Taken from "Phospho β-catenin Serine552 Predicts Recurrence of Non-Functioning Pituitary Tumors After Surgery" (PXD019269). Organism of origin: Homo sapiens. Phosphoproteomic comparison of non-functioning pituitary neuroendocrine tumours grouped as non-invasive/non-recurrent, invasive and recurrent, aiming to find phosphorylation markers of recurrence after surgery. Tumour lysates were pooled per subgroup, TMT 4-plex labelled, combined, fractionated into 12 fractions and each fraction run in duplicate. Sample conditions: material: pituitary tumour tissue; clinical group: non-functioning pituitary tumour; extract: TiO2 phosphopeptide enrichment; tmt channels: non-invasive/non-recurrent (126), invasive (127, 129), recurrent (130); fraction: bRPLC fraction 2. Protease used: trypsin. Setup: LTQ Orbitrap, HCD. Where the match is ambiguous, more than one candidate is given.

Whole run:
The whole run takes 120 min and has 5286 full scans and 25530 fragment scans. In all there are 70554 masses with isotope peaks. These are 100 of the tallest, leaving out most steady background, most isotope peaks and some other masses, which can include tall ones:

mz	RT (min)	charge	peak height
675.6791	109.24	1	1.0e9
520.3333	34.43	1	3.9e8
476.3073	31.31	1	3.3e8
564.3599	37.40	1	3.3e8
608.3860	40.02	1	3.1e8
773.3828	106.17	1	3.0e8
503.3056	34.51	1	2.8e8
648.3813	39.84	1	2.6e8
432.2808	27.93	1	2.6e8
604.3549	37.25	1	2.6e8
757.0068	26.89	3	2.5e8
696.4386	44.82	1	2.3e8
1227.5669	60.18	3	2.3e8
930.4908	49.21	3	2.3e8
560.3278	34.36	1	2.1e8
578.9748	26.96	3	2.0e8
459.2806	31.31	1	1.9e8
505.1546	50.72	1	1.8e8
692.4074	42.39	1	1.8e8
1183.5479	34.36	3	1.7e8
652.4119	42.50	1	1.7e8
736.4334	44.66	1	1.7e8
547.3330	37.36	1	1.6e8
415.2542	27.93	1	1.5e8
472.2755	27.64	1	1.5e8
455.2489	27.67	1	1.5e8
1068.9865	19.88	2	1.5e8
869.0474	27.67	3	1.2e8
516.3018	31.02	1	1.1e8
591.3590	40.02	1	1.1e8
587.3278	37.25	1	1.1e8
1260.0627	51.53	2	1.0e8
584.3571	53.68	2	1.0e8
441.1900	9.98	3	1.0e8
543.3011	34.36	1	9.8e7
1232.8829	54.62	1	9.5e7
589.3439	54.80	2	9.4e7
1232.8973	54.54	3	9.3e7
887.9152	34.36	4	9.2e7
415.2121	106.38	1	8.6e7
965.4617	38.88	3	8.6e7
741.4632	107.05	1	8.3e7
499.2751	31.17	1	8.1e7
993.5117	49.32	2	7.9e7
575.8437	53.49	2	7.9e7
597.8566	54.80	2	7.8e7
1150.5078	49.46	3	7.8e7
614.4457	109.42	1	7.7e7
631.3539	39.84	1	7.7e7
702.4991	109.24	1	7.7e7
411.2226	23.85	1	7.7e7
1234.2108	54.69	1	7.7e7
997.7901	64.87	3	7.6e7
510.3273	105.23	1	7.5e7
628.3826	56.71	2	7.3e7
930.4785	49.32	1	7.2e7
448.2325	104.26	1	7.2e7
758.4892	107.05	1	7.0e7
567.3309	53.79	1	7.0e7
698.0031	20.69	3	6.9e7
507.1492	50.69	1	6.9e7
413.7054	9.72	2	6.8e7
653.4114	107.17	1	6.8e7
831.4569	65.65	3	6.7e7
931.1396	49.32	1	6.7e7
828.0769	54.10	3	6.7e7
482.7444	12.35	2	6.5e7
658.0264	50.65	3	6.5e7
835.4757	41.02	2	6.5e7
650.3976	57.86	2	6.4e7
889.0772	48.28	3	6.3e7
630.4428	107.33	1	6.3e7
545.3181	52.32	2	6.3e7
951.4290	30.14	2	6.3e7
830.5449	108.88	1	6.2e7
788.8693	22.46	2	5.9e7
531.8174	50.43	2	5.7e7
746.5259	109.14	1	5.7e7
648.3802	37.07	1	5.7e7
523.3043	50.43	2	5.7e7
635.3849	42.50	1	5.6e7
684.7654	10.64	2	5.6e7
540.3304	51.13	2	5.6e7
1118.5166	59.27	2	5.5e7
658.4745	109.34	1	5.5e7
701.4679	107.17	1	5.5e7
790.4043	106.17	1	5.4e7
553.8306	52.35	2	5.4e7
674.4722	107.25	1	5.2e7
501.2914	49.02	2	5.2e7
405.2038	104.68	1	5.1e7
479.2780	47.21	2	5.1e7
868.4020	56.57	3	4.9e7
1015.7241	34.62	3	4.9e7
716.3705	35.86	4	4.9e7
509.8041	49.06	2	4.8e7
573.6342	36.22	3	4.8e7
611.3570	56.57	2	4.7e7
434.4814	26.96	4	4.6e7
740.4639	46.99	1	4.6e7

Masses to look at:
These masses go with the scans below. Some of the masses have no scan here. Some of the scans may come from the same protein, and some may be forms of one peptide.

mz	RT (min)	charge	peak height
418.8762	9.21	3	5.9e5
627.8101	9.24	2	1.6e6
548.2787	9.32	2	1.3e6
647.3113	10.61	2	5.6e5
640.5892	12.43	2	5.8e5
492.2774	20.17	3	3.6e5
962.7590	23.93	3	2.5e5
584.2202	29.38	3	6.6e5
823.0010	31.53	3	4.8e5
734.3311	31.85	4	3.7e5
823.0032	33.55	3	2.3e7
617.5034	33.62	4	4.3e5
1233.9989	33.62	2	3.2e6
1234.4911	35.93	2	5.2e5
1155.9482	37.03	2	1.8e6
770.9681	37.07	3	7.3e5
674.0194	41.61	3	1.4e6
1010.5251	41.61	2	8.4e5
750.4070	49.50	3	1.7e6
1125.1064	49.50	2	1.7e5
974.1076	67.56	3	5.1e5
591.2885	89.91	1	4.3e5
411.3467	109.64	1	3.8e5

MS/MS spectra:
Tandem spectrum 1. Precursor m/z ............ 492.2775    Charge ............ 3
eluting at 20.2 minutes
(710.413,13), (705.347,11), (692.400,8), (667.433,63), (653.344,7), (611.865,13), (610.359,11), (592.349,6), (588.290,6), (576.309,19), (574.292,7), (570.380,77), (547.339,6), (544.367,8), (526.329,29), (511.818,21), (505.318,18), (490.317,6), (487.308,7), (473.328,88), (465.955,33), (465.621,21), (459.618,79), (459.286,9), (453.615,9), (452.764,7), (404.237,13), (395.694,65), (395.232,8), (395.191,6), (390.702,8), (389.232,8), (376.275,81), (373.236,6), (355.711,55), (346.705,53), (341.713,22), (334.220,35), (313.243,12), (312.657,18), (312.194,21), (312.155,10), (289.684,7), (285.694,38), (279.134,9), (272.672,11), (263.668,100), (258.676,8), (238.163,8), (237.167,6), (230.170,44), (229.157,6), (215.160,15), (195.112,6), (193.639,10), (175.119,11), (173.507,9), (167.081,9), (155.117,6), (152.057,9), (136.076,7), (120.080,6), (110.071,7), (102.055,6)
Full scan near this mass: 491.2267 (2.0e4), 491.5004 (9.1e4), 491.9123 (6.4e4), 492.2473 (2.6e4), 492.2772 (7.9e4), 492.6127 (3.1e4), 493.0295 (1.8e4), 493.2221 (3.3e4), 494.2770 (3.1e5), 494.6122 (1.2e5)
What it could be:
1) (+229.16)-RAS(+79.97)PSPPPK(+229.16) - 99%
Protein: Serine/arginine repetitive matrix protein 1 (SRRM1, Q8IYB3)
Peak assignments: 193.639 = b1 2+, 195.112 = internal PP, 229.157 = b2 2+, 230.170 = cleaved tag, 237.167 = y2 2+, 263.668 = b3-H3PO4 2+, 285.694 = y3 2+, 312.194 = b4-H3PO4 2+, 312.657 = b3 2+, 334.220 = y4 2+, 355.711 = b5-H3PO4 2+, 376.275 = y1, 395.694 = b5-H2O 2+, 404.237 = b6-H3PO4 2+, 452.764 = b7-H3PO4 2+, 459.618 = parent-H3PO4 3+, 473.328 = y2, 526.329 = b3-H3PO4, 570.380 = y3, 667.433 = y4, 710.413 = b5-H3PO4

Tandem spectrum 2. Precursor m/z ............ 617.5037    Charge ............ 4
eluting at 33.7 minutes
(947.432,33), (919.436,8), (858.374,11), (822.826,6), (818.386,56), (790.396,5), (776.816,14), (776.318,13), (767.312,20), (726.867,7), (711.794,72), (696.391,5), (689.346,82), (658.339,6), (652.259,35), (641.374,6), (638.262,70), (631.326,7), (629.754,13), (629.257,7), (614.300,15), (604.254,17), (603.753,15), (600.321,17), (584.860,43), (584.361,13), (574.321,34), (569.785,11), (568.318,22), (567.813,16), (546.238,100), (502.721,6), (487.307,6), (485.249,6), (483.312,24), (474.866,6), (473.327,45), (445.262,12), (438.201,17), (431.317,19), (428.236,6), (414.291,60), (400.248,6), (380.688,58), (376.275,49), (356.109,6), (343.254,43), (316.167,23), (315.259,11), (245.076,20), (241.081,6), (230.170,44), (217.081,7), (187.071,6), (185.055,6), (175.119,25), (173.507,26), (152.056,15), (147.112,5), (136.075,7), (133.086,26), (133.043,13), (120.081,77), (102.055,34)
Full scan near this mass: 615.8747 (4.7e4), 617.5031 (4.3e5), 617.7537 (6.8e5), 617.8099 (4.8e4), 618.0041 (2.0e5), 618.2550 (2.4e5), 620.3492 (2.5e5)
What it could be:
1) (+229.16)-IAC(+57.02)DEEFS(+79.97)DSEDEGEGGRR - 99%
Protein: Histone deacetylase 2 (HDAC2, Q92769)
Peak assignments: 102.055 = imm. E, 120.081 = imm. F, 133.043 = imm. C(cam), 175.119 = y1, 187.071 = internal EG, 217.081 = internal SE, 230.170 = cleaved tag, 245.076 = internal DE, 315.259 = a1, 316.167 = y6 2+, 343.254 = b1, 380.688 = y7 2+, 414.291 = b2, 428.236 = y4-NH3, 438.201 = y8 2+, 445.262 = y4, 502.721 = y9 2+, 546.238 = y10 2+, 574.321 = b3, 603.753 = y11 2+, 604.254 = y11 2+ M+1, 614.300 = y6-NH3, 631.326 = y6, 638.262 = y12-H3PO4 2+, 689.346 = b4, 711.794 = y13-H3PO4 2+, 776.318 = y14-H3PO4 2+, 776.816 = y14-H3PO4 2+ M+1, 790.396 = a5, 818.386 = b5, 858.374 = y8-NH3, 919.436 = a6, 947.432 = b6

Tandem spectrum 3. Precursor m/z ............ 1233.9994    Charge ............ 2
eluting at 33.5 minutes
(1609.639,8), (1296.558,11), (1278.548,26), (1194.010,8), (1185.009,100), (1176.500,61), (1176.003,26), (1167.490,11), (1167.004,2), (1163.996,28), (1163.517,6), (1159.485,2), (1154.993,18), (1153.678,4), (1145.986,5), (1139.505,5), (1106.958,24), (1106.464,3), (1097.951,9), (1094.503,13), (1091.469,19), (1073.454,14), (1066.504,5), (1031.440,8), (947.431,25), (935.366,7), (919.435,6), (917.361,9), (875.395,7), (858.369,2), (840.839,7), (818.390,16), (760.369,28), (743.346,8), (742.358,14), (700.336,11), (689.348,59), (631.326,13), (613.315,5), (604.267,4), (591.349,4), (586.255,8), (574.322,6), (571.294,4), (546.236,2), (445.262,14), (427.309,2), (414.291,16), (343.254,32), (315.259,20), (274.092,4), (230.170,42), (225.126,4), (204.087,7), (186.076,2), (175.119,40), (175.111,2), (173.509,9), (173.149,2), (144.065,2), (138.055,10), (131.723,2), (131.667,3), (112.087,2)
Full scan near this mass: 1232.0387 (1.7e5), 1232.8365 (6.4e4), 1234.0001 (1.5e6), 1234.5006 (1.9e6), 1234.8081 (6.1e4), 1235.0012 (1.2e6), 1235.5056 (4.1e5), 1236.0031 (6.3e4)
The same neutral mass as scan 2, at another charge and at about the same time. A modification may sit on another residue here, which would move the fragments between the two sites. The peaks in common include that scan's b2, b3, b4, b5, b6, y1, y4 and y6.
What it could be:
1) (+229.16)-IAC(+57.02)DEEFSDS(+79.97)EDEGEGGRR - 50%
2) (+229.16)-IAC(+57.02)DEEFS(+79.97)DSEDEGEGGRR - 45%
Too few site-determining ions to place the modification firmly.
Protein: Histone deacetylase 2 (HDAC2, Q92769)
Peak assignments, taking the likeliest candidate: 112.087 = imm. R-NH3, 175.119 = y1, 230.170 = cleaved tag, 315.259 = a1, 343.254 = b1, 414.291 = b2, 445.262 = y4, 574.322 = b3, 613.315 = y6-H2O, 631.326 = y6, 689.348 = b4, 742.358 = y7-H2O, 743.346 = y7-NH3, 760.369 = y7, 818.390 = b5, 840.839 = y15-H3PO4 2+, 858.369 = y8-NH3, 875.395 = y8, 919.435 = a6, 947.431 = b6, 1066.504 = a7, 1073.454 = y10-H3PO4, 1094.503 = b7, 1097.951 = b18-H3PO4 2+, 1163.517 = b8-H2O, 1185.009 = parent-H3PO4 2+, 1278.548 = b9-H2O, 1296.558 = b9, 1609.639 = b12-H3PO4

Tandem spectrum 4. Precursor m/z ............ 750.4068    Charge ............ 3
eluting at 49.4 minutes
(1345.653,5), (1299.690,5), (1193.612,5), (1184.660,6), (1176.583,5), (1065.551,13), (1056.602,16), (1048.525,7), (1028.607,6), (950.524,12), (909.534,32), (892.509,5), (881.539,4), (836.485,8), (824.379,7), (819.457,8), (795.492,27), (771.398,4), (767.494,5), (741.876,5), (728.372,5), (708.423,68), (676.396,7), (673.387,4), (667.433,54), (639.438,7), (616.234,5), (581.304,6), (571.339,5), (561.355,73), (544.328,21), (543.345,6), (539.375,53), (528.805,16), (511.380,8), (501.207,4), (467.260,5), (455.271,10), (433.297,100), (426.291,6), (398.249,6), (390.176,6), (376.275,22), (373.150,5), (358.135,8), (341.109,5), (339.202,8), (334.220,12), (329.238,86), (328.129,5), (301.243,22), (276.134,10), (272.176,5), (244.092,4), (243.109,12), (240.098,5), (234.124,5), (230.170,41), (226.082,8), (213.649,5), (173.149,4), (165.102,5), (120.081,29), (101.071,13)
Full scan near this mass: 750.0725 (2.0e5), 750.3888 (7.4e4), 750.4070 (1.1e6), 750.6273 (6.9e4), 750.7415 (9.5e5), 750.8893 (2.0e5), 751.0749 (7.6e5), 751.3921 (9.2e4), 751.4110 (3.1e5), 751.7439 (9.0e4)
What it could be:
1) (+229.16)-VPLQQNFQDNQFQGK(+229.16) - 99%
Protein: Neutrophil gelatinase-associated lipocalin (LCN2, P80188)
Peak assignments: 101.071 = imm. Q, 120.081 = imm. F, 230.170 = cleaved tag, 243.109 = internal QN, 244.092 = internal QD, 276.134 = internal FQ, 301.243 = a1, 329.238 = b1, 339.202 = internal PLQ, 358.135 = internal QDN, 376.275 = y1, 390.176 = internal QNF, 426.291 = b2, 433.297 = y2, 467.260 = internal PLQQ, 511.380 = a3, 539.375 = b3, 543.345 = y3-H2O, 544.328 = y3-NH3, 561.355 = y3, 581.304 = internal PLQQN, 639.438 = a4, 667.433 = b4, 708.423 = y4, 728.372 = internal PLQQNF, 767.494 = a5, 795.492 = b5, 819.457 = y5-NH3, 836.485 = y5, 881.539 = a6, 892.509 = b6-NH3, 909.534 = b6, 950.524 = y6, 1028.607 = a7, 1048.525 = y7-NH3, 1056.602 = b7, 1065.551 = y7, 1176.583 = y8-NH3, 1184.660 = b8, 1193.612 = y8, 1299.690 = b9

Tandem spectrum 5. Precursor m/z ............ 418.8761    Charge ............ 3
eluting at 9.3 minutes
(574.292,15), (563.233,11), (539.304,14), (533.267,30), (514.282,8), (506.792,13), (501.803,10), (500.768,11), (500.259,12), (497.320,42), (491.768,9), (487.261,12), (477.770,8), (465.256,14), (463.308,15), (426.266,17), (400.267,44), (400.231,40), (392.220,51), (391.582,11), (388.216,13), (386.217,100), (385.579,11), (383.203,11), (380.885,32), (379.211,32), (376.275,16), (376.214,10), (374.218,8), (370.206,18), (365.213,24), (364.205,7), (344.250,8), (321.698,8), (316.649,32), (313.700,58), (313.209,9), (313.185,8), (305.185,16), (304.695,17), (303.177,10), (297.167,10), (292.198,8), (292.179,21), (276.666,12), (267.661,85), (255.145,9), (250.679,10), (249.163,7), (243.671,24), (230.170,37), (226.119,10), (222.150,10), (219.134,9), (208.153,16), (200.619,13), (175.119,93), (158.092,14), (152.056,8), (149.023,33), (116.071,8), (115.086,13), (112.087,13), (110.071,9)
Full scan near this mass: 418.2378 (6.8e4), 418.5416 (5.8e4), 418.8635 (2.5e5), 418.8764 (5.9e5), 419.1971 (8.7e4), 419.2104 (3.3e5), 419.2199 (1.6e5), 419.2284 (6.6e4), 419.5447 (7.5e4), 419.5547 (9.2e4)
What it could be:
1) (+229.16)-RGAS(+79.97)SSPQR - 98%
Protein: Serine/arginine repetitive matrix protein 1 (SRRM1, Q8IYB3)
Peak assignments: 112.087 = imm. R-NH3, 158.092 = y1-NH3, 175.119 = y1, 200.619 = y3 2+, 222.150 = b2 2+, 230.170 = cleaved tag, 292.179 = b4-H3PO4 2+, 303.177 = y2, 379.211 = b6-H3PO4 2+, 383.203 = y3-NH3, 386.217 = parent-H3PO4 3+, 400.231 = y3, 426.266 = b2-NH3, 487.261 = y4, 491.768 = b8-H3PO4 2+, 574.292 = y5

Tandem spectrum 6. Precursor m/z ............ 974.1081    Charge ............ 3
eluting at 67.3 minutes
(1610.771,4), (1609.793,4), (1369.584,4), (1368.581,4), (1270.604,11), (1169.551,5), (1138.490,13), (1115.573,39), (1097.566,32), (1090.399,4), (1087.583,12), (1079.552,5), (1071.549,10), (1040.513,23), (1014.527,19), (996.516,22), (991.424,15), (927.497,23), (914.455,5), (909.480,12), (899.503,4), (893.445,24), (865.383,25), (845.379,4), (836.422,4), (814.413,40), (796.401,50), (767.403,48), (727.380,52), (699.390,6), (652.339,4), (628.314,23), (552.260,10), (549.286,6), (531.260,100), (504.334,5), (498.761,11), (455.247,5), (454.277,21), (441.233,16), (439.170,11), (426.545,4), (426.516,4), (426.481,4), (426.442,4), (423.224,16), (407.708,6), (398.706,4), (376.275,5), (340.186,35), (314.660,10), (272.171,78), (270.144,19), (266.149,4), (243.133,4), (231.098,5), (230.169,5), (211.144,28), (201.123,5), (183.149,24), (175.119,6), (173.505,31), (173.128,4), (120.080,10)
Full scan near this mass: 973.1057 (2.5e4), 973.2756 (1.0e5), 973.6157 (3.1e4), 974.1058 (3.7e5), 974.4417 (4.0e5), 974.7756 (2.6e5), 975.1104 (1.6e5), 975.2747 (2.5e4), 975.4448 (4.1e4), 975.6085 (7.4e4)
What it could be:
1) (+229.16)-EGDPVSLSTPLETEFGS(+79.97)PSELS(+79.97)PR - 99%
Protein: Telomerase Cajal body protein 1 (WRAP53, Q9BUR4)
Peak assignments: 120.080 = imm. F, 173.128 = internal SL-CO, 175.119 = y1, 183.149 = internal PL-CO, 201.123 = internal SL, 211.144 = internal PL, 230.169 = cleaved tag, 231.098 = internal ET, 243.133 = internal LE, 272.171 = y2, 340.186 = internal PLE, 439.170 = y3, 441.233 = internal TPLE, 454.277 = y4-H3PO4, 531.260 = b3, 628.314 = b4, 699.390 = a5, 727.380 = b5, 767.403 = y7-H3PO4, 796.401 = b6-H2O, 814.413 = b6, 865.383 = y7, 899.503 = a7, 909.480 = b7-H2O, 927.497 = b7, 991.424 = y9-H3PO4, 996.516 = b8-H2O, 1014.527 = b8, 1087.583 = a9, 1097.566 = b9-H2O, 1115.573 = b9, 1138.490 = y10-H3PO4, 1368.581 = y12-H3PO4, 1369.584 = y12-H3PO4 M+1

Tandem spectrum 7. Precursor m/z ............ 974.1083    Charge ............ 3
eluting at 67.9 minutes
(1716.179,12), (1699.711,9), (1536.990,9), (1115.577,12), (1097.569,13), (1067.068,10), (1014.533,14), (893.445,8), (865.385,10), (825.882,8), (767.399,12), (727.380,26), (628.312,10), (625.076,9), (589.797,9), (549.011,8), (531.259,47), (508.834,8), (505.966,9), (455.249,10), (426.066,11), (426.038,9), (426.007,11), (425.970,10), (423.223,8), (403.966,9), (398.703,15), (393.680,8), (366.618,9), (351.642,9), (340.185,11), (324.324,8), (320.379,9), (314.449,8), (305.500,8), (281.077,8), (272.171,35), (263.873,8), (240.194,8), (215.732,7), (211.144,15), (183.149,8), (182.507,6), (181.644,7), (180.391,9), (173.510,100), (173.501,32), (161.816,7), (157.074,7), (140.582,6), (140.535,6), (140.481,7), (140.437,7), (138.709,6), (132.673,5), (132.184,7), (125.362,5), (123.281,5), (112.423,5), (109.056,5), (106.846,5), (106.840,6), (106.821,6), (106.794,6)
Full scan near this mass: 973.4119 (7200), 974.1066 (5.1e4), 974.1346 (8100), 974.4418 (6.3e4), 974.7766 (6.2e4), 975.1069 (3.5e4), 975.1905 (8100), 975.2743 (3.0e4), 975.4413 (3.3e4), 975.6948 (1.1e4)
Same precursor as scan 6. The peaks in common include scan 6's b3, b4, b5, b8, b9, y2 and y7.
What it could be:
1) (+229.16)-EGDPVSLSTPLETEFGS(+79.97)PSELS(+79.97)PR - 80%
2) (+229.16)-EGDPVSLSTPLETEFGS(+79.97)PS(+79.97)ELSPR - 5%
Too few site-determining ions to place the modification firmly.
Protein: Telomerase Cajal body protein 1 (WRAP53, Q9BUR4)
Peak assignments, taking the likeliest candidate: 272.171 = y2, 340.185 = internal PLE, 531.259 = b3, 628.312 = b4, 727.380 = b5, 767.399 = y7-H3PO4, 865.385 = y7, 1014.533 = b8, 1097.569 = b9-H2O, 1115.577 = b9

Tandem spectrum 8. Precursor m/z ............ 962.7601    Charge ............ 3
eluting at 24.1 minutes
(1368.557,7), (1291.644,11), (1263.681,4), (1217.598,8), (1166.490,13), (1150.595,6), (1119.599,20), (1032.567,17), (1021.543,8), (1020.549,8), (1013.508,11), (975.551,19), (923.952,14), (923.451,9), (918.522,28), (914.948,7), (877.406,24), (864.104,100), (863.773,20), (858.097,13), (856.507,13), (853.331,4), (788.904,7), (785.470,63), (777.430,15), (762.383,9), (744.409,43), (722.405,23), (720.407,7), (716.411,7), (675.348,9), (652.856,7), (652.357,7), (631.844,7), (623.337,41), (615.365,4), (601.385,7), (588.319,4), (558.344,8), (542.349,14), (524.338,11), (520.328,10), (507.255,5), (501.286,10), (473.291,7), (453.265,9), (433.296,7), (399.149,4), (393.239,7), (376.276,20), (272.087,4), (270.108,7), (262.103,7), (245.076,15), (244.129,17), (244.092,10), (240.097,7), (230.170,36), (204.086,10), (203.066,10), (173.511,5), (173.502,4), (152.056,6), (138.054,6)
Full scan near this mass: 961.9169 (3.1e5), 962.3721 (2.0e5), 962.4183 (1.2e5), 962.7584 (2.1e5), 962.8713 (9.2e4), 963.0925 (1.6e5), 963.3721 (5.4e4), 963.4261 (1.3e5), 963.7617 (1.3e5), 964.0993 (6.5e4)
What it could be:
1) (+229.16)-AAESSSDSSDSDSSEDDEAPSK(+229.16)PAG - 90%
Protein: Nucleolar and coiled-body phosphoprotein 1 (NOLC1, Q14978)
Peak assignments: 230.170 = cleaved tag, 244.092 = internal SSS-H2O, 244.129 = y3, 262.103 = internal SSS, 393.239 = y6 2+, 473.291 = a3, 501.286 = b3, 524.338 = internal PSK(+229.16)-H2O, 542.349 = internal PSK(+229.16), 588.319 = b4, 601.385 = y4, 675.348 = b5, 762.383 = b6, 785.470 = y6, 856.507 = y7, 877.406 = b7, 1166.490 = b10, 1368.557 = b12

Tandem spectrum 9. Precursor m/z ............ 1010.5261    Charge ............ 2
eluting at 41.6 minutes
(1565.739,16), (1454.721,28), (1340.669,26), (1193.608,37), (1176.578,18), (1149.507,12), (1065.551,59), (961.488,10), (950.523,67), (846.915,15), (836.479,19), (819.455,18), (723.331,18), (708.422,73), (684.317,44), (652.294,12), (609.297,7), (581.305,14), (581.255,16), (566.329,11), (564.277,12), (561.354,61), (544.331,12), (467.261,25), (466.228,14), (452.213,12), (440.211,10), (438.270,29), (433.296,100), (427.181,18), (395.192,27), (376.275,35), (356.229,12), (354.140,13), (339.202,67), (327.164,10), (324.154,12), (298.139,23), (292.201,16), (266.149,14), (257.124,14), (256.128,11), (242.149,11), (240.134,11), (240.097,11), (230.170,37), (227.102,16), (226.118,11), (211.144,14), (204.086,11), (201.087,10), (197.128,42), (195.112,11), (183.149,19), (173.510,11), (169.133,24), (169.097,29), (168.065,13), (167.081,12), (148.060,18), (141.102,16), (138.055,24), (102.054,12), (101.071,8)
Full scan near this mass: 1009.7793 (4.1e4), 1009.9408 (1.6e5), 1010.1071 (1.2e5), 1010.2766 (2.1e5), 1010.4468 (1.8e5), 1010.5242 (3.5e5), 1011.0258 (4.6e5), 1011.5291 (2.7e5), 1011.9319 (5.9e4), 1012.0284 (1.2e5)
Compared with scan 4, the neutral mass is about 229.16 Da lighter. Shared peaks include scan 4's y1, y2, y3, y4, y5, y6, y7 and y8. Moved by the same mass: scan 4's b2 to 197.128, b4 to 438.270, b5 to 566.329.
What it could be:
1) VPLQQNFQDNQFQGK(+229.16) - 99%
Protein: Neutrophil gelatinase-associated lipocalin (LCN2, P80188)
Peak assignments: 101.071 = imm. Q, 169.133 = a2, 183.149 = internal PL-CO, 197.128 = b2, 211.144 = internal PL, 230.170 = cleaved tag, 242.149 = internal LQ, 257.124 = internal QQ, 292.201 = b3-H2O, 339.202 = internal PLQ, 376.275 = y1, 433.296 = y2, 438.270 = b4, 467.261 = internal PLQQ, 544.331 = y3-NH3, 561.354 = y3, 566.329 = b5, 581.305 = internal PLQQN, 708.422 = y4, 819.455 = y5-NH3, 836.479 = y5, 846.915 = y12-H2O 2+, 950.523 = y6, 1065.551 = y7, 1176.578 = y8-NH3, 1193.608 = y8, 1340.669 = y9, 1454.721 = y10, 1565.739 = y11-NH3

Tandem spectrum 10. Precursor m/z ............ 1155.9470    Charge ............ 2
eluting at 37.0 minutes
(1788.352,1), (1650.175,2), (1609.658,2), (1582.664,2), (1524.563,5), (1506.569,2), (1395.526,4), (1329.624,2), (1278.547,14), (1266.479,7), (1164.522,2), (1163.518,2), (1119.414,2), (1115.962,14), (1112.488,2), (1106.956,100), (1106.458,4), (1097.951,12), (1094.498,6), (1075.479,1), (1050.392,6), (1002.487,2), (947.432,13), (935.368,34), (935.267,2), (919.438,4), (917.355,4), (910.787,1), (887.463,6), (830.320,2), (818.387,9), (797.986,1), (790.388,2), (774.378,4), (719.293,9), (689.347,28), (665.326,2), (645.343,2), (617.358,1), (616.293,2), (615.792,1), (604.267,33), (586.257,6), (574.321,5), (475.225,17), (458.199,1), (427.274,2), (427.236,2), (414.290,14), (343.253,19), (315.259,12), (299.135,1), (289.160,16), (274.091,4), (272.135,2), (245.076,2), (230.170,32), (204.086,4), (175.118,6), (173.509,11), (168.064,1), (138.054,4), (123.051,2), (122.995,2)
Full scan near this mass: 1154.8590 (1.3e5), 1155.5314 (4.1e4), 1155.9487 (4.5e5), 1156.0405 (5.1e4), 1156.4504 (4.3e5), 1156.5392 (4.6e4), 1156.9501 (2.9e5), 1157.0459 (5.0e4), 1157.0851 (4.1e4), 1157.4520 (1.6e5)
Against scan 2, the neutral mass is about 156.11 Da lighter. Shared peaks include scan 2's b1, b2, b3, b4, b5, b6 and y1. Shifted by that mass: scan 2's y4 to 289.160 (y3 here), y6 to 475.225 (y5 here).
What it could be:
1) (+229.16)-IAC(+57.02)DEEFS(+79.97)DSEDEGEGGR - 99%
Protein: Histone deacetylase 2 (HDAC2, Q92769)
Peak assignments: 175.118 = y1, 230.170 = cleaved tag, 245.076 = internal DE, 272.135 = y3-NH3, 289.160 = y3, 315.259 = a1, 343.253 = b1, 414.290 = b2, 458.199 = y5-NH3, 475.225 = y5, 574.321 = b3, 586.257 = y6-H2O, 604.267 = y6, 689.347 = b4, 719.293 = y7, 818.387 = b5, 830.320 = y8-H2O, 917.355 = y9-H2O, 919.438 = a6, 935.368 = y9, 947.432 = b6, 1050.392 = y10, 1094.498 = b7, 1106.956 = parent-H3PO4 2+, 1119.414 = y11-H3PO4, 1163.518 = b8-H3PO4, 1164.522 = b8-H3PO4 M+1, 1266.479 = y12-H3PO4, 1278.547 = b9-H3PO4, 1395.526 = y13-H3PO4, 1524.563 = y14-H3PO4, 1609.658 = b12-H3PO4

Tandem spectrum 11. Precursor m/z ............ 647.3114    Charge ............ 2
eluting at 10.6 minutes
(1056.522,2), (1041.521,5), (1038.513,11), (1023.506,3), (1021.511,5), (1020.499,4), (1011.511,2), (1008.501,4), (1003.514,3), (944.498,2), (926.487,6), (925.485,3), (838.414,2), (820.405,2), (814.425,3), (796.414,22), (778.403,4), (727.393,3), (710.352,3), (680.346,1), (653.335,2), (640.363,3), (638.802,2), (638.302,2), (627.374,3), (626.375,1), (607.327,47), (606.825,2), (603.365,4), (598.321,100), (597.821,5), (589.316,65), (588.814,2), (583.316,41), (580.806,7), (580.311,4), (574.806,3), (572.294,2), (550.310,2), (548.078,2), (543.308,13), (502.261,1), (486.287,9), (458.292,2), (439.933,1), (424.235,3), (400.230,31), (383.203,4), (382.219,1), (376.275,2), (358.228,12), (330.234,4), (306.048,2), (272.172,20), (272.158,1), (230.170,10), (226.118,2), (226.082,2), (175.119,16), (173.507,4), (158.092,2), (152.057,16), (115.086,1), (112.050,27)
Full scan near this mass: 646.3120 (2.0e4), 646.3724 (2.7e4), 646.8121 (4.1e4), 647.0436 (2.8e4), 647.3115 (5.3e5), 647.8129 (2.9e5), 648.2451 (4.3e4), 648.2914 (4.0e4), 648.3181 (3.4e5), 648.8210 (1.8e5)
What it could be:
1) (+229.16)-QQGPSS(+79.97)PQR - 98%
Protein: Mitogen-activated protein kinase-binding protein 1 (MAPKBP1, O60336)
Peak assignments: 158.092 = y1-NH3, 175.119 = y1, 226.118 = internal PQ, 230.170 = cleaved tag, 330.234 = a1, 358.228 = b1, 382.219 = y3-H2O, 383.203 = y3-NH3, 400.230 = y3, 458.292 = a2, 486.287 = b2, 543.308 = b3, 598.321 = parent-H3PO4 2+, 638.302 = parent-H2O 2+, 638.802 = parent-NH3 2+, 640.363 = b4, 653.335 = y6-H3PO4, 710.352 = y7-H3PO4, 727.393 = b5, 796.414 = b6-H3PO4, 838.414 = y8-H3PO4

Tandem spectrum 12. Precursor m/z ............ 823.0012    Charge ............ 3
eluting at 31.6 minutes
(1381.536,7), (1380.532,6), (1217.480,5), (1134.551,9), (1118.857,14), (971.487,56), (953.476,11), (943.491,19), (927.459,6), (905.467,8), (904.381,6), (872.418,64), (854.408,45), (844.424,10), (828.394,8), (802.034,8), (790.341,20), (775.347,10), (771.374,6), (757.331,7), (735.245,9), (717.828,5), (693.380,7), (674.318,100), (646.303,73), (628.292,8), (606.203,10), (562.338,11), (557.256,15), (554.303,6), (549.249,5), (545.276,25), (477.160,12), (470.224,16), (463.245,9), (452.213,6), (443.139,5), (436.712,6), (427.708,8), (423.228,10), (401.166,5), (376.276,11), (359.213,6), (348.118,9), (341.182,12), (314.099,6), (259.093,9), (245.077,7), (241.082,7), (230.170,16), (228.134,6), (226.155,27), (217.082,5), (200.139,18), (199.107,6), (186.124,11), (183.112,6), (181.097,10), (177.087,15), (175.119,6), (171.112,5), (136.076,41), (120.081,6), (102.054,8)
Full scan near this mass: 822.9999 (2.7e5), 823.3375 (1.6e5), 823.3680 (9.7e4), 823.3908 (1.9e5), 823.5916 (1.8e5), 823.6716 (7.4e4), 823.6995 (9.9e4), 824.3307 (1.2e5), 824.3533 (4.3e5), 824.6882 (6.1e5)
What it could be:
1) (+229.16)-RIAC(+57.02)DEEFS(+79.97)DSEDEGEGGR - 55%
2) (+229.16)-RIAC(+57.02)DEEFSDS(+79.97)EDEGEGGR - 5%
Too few site-determining ions to place the modification firmly.
Protein: Histone deacetylase 2 (HDAC2, Q92769), if the peptide is right
Peak assignments, taking the likeliest candidate: 102.054 = imm. E, 120.081 = imm. F, 175.119 = y1, 230.170 = cleaved tag, 423.228 = b5 2+, 717.828 = b10-H3PO4 2+, 790.341 = parent-H3PO4 3+

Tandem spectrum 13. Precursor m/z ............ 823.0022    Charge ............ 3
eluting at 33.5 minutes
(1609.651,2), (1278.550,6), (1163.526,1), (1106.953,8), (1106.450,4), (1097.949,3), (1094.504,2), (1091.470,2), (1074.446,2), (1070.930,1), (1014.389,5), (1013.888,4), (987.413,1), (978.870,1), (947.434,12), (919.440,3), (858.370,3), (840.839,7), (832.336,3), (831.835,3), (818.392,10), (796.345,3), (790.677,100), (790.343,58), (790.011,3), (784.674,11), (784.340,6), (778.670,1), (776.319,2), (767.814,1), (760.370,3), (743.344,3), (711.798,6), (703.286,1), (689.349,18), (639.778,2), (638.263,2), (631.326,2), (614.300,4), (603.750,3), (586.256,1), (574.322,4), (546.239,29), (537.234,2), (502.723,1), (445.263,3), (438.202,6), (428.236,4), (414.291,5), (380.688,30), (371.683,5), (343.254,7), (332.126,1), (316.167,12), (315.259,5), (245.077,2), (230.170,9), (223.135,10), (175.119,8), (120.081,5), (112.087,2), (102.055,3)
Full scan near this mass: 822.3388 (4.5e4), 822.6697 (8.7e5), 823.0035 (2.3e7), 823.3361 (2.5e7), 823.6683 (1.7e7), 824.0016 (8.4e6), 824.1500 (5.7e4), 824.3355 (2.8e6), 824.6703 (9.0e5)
Same neutral mass as scan 2, at another charge and at about the same time. Recurring here: scan 2's y4, y6, y6 2+, y7 2+, y8 2+, y9 2+, y10 2+ and y11 2+.
What it could be:
1) (+229.16)-IAC(+57.02)DEEFS(+79.97)DSEDEGEGGRR - 99%
Protein: Histone deacetylase 2 (HDAC2, Q92769)
Peak assignments: 102.055 = imm. E, 112.087 = imm. R-NH3, 120.081 = imm. F, 175.119 = y1, 223.135 = y4 2+, 230.170 = cleaved tag, 245.077 = internal DE, 315.259 = a1, 316.167 = y6 2+, 343.254 = b1, 371.683 = y7-H2O 2+, 380.688 = y7 2+, 414.291 = b2, 428.236 = y4-NH3, 438.202 = y8 2+, 445.263 = y4, 502.723 = y9 2+, 537.234 = y10-H2O 2+, 546.239 = y10 2+, 574.322 = b3, 603.750 = y11 2+, 614.300 = y6-NH3, 631.326 = y6, 638.263 = y12-H3PO4 2+, 689.349 = b4, 711.798 = y13-H3PO4 2+, 743.344 = y7-NH3, 760.370 = y7, 776.319 = y14-H3PO4 2+, 790.343 = parent-H3PO4 3+, 790.677 = parent-H3PO4 3+ M+1, 818.392 = b5, 840.839 = y15-H3PO4 2+, 858.370 = y8-NH3, 919.440 = a6, 947.434 = b6, 987.413 = y9-NH3, 1013.888 = y18-H3PO4 2+, 1014.389 = y18-H3PO4 2+ M+1, 1074.446 = y10-NH3, 1091.470 = y10, 1094.504 = b7, 1097.949 = b18-H3PO4 2+, 1163.526 = b8-H3PO4, 1278.550 = b9-H3PO4, 1609.651 = b12-H3PO4

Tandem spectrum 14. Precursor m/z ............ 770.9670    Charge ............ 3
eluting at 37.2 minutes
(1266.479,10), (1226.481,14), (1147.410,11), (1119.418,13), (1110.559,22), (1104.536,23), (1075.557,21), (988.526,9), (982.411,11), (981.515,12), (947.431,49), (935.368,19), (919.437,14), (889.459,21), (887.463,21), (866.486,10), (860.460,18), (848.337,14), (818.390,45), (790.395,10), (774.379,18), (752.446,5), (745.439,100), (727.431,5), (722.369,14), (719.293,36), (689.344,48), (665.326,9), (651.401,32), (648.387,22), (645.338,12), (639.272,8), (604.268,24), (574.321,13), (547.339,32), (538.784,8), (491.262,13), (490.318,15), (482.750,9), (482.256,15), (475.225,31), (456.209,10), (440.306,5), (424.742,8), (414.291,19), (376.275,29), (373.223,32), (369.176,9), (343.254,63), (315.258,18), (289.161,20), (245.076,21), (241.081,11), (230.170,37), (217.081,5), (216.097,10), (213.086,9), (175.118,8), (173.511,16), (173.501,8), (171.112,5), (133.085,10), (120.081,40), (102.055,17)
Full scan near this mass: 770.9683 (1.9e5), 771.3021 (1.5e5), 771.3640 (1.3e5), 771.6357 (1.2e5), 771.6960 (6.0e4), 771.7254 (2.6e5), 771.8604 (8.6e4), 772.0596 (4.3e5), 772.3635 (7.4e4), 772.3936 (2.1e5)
The same neutral mass as scan 10, in a different charge state and at about the same time. The peaks in common include that scan's b5, b6, y1, y3, y5, y6, y7 and y9.
What it could be:
1) (+229.16)-IAC(+57.02)DEEFS(+79.97)DSEDEGEGGR - 95%
Protein: Histone deacetylase 2 (HDAC2, Q92769)
Peak assignments: 102.055 = imm. E, 120.081 = imm. F, 175.118 = y1, 230.170 = cleaved tag, 289.161 = y3, 315.258 = a1, 343.254 = b1, 414.291 = b2, 475.225 = y5, 574.321 = b3, 604.268 = y6, 689.344 = b4, 719.293 = y7, 790.395 = a5, 818.390 = b5, 848.337 = y8, 919.437 = a6, 935.368 = y9, 947.431 = b6, 1119.418 = y11-H3PO4, 1266.479 = y12-H3PO4
Probable co-eluting peptide: (+229.16)-LPPNTNDEVDEDPTGNK(+229.16)/3 at m/z 771.73, with 376.275 = y1, 440.306 = b2, 490.318 = y2, 547.339 = y3, 648.387 = y4, 651.401 = b4, 745.439 = y5, 752.446 = b5, 860.460 = y6, 866.486 = b6, 981.515 = b7, 1104.536 = y8, 1110.559 = b8

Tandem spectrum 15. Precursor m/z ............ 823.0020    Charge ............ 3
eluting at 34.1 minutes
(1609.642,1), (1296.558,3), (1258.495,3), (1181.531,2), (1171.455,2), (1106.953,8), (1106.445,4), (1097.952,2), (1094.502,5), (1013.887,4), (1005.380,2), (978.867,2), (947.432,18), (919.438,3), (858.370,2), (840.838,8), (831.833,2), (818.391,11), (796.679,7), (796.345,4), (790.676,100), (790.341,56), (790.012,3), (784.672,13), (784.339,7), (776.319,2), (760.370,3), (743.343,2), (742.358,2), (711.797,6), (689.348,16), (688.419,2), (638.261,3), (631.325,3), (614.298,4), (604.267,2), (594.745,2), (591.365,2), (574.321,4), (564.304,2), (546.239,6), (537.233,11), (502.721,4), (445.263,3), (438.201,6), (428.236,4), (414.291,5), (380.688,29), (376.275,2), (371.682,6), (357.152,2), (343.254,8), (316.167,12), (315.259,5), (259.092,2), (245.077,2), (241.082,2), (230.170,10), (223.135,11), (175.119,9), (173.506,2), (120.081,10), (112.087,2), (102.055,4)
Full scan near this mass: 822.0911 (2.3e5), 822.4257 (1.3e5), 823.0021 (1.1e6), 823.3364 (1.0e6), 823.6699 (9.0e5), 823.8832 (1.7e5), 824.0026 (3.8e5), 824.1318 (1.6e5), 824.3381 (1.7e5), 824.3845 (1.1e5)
Same precursor as scan 13. A modification may sit on another residue here, which would move the fragments between the two sites. Recurring here: scan 13's y4, y4 2+, y6, y6 2+, y7, y7 2+, y8 2+ and y9 2+.
What it could be:
1) (+229.16)-IAC(+57.02)DEEFSDS(+79.97)EDEGEGGRR - 99%
Protein: Histone deacetylase 2 (HDAC2, Q92769)
Peak assignments: 102.055 = imm. E, 112.087 = imm. R-NH3, 120.081 = imm. F, 175.119 = y1, 223.135 = y4 2+, 230.170 = cleaved tag, 241.082 = internal EE-H2O, 245.077 = internal DE, 259.092 = internal EE, 315.259 = a1, 316.167 = y6 2+, 343.254 = b1, 371.682 = y7-H2O 2+, 380.688 = y7 2+, 414.291 = b2, 428.236 = y4-NH3, 438.201 = y8 2+, 445.263 = y4, 502.721 = y9 2+, 537.233 = y10-H3PO4 2+, 574.321 = b3, 594.745 = y11-H3PO4 2+, 614.298 = y6-NH3, 631.325 = y6, 638.261 = y12-H3PO4 2+, 689.348 = b4, 711.797 = y13-H3PO4 2+, 742.358 = y7-H2O, 743.343 = y7-NH3, 760.370 = y7, 776.319 = y14-H3PO4 2+, 790.341 = parent-H3PO4 3+, 790.676 = parent-H3PO4 3+ M+1, 818.391 = b5, 840.838 = y15-H3PO4 2+, 858.370 = y8-NH3, 919.438 = a6, 947.432 = b6, 1013.887 = y18-H3PO4 2+, 1094.502 = b7, 1097.952 = b18-H3PO4 2+, 1181.531 = b8, 1296.558 = b9, 1609.642 = b12-H3PO4

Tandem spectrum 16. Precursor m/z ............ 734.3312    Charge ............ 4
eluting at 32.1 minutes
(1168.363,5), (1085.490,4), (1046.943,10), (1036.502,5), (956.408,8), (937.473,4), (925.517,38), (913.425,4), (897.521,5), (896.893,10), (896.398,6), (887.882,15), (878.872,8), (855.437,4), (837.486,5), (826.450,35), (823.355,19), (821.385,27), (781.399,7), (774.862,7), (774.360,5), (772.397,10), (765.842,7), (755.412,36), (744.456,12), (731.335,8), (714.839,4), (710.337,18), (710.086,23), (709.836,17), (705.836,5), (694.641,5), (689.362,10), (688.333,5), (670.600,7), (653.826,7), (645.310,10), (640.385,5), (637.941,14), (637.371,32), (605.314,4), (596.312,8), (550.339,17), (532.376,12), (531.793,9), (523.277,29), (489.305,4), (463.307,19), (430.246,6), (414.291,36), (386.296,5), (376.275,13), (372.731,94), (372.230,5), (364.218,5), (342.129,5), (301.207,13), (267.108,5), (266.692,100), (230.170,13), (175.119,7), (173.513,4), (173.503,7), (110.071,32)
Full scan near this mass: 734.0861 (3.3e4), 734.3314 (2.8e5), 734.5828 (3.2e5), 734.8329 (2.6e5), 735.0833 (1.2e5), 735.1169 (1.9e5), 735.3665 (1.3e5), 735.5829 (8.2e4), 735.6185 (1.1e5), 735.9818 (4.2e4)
What it could be:
1) (+229.16)-AIPEDAVHEDS(+79.97)GDEDGEDPDK(+229.16)R - 99%
Protein: Histone deacetylase 2 (HDAC2, Q92769)
Peak assignments: 110.071 = imm. H, 175.119 = y1, 230.170 = cleaved tag, 266.692 = y2 2+, 267.108 = internal HE, 301.207 = b1, 342.129 = internal PED, 364.218 = y4-NH3 2+, 372.731 = y4 2+, 386.296 = a2, 414.291 = b2, 430.246 = y5 2+, 523.277 = y7 2+, 531.793 = b8 2+, 532.376 = y2, 596.312 = b9 2+, 640.385 = b4, 645.310 = y9 2+, 653.826 = b10 2+, 670.600 = y15 3+, 688.333 = b11-H3PO4 2+, 709.836 = parent-H3PO4 4+, 710.086 = parent-H3PO4 4+ M+1, 710.337 = parent-H3PO4 4+ M+2, 731.335 = y11 2+, 744.456 = y4, 755.412 = b5, 765.842 = b12 2+, 774.360 = b13-H3PO4 2+, 774.862 = b13-H3PO4 2+ M+1, 823.355 = b13 2+, 826.450 = b6, 878.872 = b14-H2O 2+, 896.398 = b15-H3PO4 2+, 896.893 = b15-H3PO4 2+ M+1, 897.521 = a7, 925.517 = b7, 956.408 = y15-H3PO4 2+, 1046.943 = b18-H3PO4 2+

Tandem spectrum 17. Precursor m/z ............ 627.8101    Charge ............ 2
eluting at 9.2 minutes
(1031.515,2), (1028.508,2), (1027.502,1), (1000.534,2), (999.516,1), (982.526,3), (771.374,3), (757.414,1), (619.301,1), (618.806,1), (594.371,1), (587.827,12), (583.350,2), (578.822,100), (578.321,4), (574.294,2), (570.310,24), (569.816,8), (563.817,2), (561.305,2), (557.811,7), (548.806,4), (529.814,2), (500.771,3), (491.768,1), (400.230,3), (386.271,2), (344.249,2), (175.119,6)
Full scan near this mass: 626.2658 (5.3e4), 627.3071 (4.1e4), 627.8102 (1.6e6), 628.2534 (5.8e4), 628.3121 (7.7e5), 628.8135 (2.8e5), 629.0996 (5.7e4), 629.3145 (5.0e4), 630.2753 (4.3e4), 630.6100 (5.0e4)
Same neutral mass as scan 5, in a different charge state and at about the same time. Shared peaks include scan 5's y1, y3 and y5.
What it could be:
1) (+229.16)-RGAS(+79.97)SSPQR - 90%
2) (+229.16)-RGASSS(+79.97)PQR - 5%
Too few site-determining ions to place the modification firmly.
Protein: Serine/arginine repetitive matrix protein 1 (SRRM1, Q8IYB3)
Peak assignments, taking the likeliest candidate: 175.119 = y1, 386.271 = b1, 400.230 = y3, 491.768 = b8-H3PO4 2+, 574.294 = y5, 578.822 = parent-H3PO4 2+, 583.350 = b4-H3PO4, 618.806 = parent-H2O 2+, 619.301 = parent-NH3 2+, 757.414 = b6-H3PO4, 771.374 = y8-H3PO4, 982.526 = b8-H3PO4

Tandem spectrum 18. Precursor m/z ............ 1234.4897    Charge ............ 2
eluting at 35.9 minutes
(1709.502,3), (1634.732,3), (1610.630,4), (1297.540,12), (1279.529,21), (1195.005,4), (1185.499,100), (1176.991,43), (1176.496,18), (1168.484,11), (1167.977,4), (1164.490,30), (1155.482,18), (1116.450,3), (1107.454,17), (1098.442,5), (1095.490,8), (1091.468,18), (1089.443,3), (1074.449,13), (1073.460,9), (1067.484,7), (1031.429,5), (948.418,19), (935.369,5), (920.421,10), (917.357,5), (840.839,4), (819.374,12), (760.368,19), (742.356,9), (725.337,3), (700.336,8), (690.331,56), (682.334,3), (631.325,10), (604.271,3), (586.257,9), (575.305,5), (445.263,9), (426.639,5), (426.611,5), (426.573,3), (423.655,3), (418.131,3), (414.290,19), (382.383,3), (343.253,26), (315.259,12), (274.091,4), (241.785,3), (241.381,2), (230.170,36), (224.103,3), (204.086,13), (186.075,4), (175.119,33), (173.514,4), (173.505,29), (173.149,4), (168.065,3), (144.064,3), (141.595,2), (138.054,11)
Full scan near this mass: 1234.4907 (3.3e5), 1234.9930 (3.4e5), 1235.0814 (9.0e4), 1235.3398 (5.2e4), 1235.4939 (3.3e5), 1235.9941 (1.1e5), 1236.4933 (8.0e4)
What it could be:
1) (+229.16)-IAC(+57.02)DEEFS(+79.97)DSEDEGEGGRR via the M+1 peak - 80%
Protein: Histone deacetylase 2 (HDAC2, Q92769), if the peptide is right
Peak assignments: 175.119 = y1, 230.170 = cleaved tag, 315.259 = a1, 343.253 = b1, 414.290 = b2, 445.263 = y4, 631.325 = y6, 742.356 = y7-H2O, 760.368 = y7, 840.839 = y15-H3PO4 2+, 1073.460 = y10-H2O, 1074.449 = y10-NH3, 1091.468 = y10

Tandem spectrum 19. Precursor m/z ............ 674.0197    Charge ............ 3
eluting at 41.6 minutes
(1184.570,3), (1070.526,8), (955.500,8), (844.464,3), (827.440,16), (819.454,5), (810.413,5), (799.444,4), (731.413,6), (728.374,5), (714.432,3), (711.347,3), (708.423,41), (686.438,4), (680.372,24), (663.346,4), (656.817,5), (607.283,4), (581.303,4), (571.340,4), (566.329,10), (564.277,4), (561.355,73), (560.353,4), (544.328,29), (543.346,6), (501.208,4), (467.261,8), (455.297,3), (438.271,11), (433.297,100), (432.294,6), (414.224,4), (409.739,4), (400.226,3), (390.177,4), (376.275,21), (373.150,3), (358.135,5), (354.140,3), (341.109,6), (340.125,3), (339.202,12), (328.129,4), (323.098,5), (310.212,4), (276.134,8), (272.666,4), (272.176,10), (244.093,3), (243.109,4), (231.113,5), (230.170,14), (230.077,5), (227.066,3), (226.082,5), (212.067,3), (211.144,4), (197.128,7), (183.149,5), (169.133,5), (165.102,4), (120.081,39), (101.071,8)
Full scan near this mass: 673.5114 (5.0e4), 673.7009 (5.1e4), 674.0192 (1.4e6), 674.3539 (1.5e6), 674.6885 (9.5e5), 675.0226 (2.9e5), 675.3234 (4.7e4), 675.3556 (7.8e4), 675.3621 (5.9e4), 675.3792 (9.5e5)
The same neutral mass as scan 9, at another charge and at about the same time. Recurring here: that scan's b2, b4, b5, y1, y2, y3 and y4.
What it could be:
1) VPLQQNFQDNQFQGK(+229.16) - 99%
Protein: Neutrophil gelatinase-associated lipocalin (LCN2, P80188)
Peak assignments: 101.071 = imm. Q, 120.081 = imm. F, 169.133 = a2, 183.149 = internal PL-CO, 197.128 = b2, 211.144 = internal PL, 230.077 = internal DN, 230.170 = cleaved tag, 243.109 = internal QN, 244.093 = internal QD, 272.666 = y3-NH3 2+, 276.134 = internal FQ, 310.212 = b3, 339.202 = internal PLQ, 358.135 = internal QDN, 376.275 = y1, 390.177 = internal QNF, 433.297 = y2, 438.271 = b4, 467.261 = internal PLQQ, 543.346 = y3-H2O, 544.328 = y3-NH3, 561.355 = y3, 566.329 = b5, 581.303 = internal PLQQN, 663.346 = b6-NH3, 680.372 = b6, 708.423 = y4, 728.374 = internal PLQQNF, 799.444 = a7, 810.413 = b7-NH3, 819.454 = y5-NH3, 827.440 = b7, 955.500 = b8, 1070.526 = b9, 1184.570 = b10

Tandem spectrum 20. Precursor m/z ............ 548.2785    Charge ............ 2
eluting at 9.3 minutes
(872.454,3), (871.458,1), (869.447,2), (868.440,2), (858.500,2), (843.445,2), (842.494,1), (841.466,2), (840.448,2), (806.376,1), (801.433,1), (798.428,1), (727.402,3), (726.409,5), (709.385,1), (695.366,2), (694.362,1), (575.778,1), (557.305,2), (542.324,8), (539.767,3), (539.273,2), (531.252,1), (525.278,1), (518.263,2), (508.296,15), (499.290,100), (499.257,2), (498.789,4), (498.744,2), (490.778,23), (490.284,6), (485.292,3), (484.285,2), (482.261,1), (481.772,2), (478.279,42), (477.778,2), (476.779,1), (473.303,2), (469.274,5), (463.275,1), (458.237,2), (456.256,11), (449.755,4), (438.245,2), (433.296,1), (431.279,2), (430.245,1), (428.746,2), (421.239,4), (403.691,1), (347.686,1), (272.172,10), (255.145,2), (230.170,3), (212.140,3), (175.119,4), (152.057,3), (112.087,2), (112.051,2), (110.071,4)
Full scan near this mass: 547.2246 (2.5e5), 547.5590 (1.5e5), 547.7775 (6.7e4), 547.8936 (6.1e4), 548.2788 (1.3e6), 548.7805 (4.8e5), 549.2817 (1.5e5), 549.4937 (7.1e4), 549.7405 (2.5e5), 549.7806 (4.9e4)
What it could be:
1) (+229.16)-SRS(+79.97)PSPR - 95%
Protein: Serine/arginine repetitive matrix protein 1 (SRRM1, Q8IYB3) (or a close relative)
Peak assignments: 112.087 = imm. R-NH3, 175.119 = y1, 230.170 = cleaved tag, 255.145 = y2-NH3, 272.172 = y2, 403.691 = b5-H2O 2+, 438.245 = y4-H2O, 456.256 = y4, 473.303 = b2, 499.290 = parent-H3PO4 2+, 525.278 = y5-H3PO4, 539.273 = parent-H2O 2+, 539.767 = parent-NH3 2+, 542.324 = b3-H3PO4, 726.409 = b5-H3PO4, 806.376 = b5-H2O

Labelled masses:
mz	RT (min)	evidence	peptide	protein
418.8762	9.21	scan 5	(+229.16)-RGAS(+79.97)SSPQR	SRRM1
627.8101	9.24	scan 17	(+229.16)-RGAS(+79.97)SSPQR (site uncertain)	SRRM1
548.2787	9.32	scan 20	(+229.16)-SRS(+79.97)PSPR	SRRM1 (or a close relative)
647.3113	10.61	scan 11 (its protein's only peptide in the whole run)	(+229.16)-QQGPSS(+79.97)PQR	MAPKBP1 (rests on one peptide)
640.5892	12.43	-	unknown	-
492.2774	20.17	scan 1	(+229.16)-RAS(+79.97)PSPPPK(+229.16)	SRRM1
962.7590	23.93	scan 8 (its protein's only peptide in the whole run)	(+229.16)-AAESSSDSSDSDSSEDDEAPSK(+229.16)PAG	NOLC1 (rests on one peptide)
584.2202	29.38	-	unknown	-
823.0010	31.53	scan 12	(+229.16)-RIAC(+57.02)DEEFS(+79.97)DSEDEGEGGR (uncertain)	HDAC2, if the peptide is right
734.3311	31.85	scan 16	(+229.16)-AIPEDAVHEDS(+79.97)GDEDGEDPDK(+229.16)R	HDAC2
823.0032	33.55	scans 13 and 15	(+229.16)-IAC(+57.02)DEEFS(+79.97)DSEDEGEGGRR	HDAC2
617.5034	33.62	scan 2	(+229.16)-IAC(+57.02)DEEFS(+79.97)DSEDEGEGGRR	HDAC2
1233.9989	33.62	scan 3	(+229.16)-IAC(+57.02)DEEFSDS(+79.97)EDEGEGGRR (site uncertain)	HDAC2
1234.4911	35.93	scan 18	(+229.16)-IAC(+57.02)DEEFS(+79.97)DSEDEGEGGRR via the M+1 peak (uncertain)	HDAC2, if the peptide is right
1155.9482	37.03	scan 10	(+229.16)-IAC(+57.02)DEEFS(+79.97)DSEDEGEGGR	HDAC2
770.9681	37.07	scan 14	(+229.16)-IAC(+57.02)DEEFS(+79.97)DSEDEGEGGR	HDAC2
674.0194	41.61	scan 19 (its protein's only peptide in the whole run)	VPLQQNFQDNQFQGK(+229.16)	LCN2 (rests on one peptide)
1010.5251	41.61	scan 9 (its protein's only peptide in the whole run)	VPLQQNFQDNQFQGK(+229.16)	LCN2 (rests on one peptide)
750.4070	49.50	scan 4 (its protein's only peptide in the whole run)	(+229.16)-VPLQQNFQDNQFQGK(+229.16)	LCN2 (rests on one peptide)
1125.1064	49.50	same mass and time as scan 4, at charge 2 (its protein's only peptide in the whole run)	(+229.16)-VPLQQNFQDNQFQGK(+229.16)	LCN2 (rests on one peptide)
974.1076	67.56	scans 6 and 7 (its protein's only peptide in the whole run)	(+229.16)-EGDPVSLSTPLETEFGS(+79.97)PSELS(+79.97)PR	WRAP53 (rests on one peptide)
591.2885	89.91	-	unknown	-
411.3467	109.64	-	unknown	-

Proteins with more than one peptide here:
- Scans 1, 5, 17 and 20: 3 peptides of Serine/arginine repetitive matrix protein 1 (SRRM1, Q8IYB3). These scans cover residues 177-183, 624-632 and 702-710 of its 904 residues. 1 of the peptides could also come from a close relative.
- Scans 2, 3, 10, 13, 14, 15 and 16: 3 peptides of Histone deacetylase 2 (HDAC2, Q92769). These scans cover residues 384-405 and 415-433 of its 488 residues. Scans 12 and 18 may belong here too.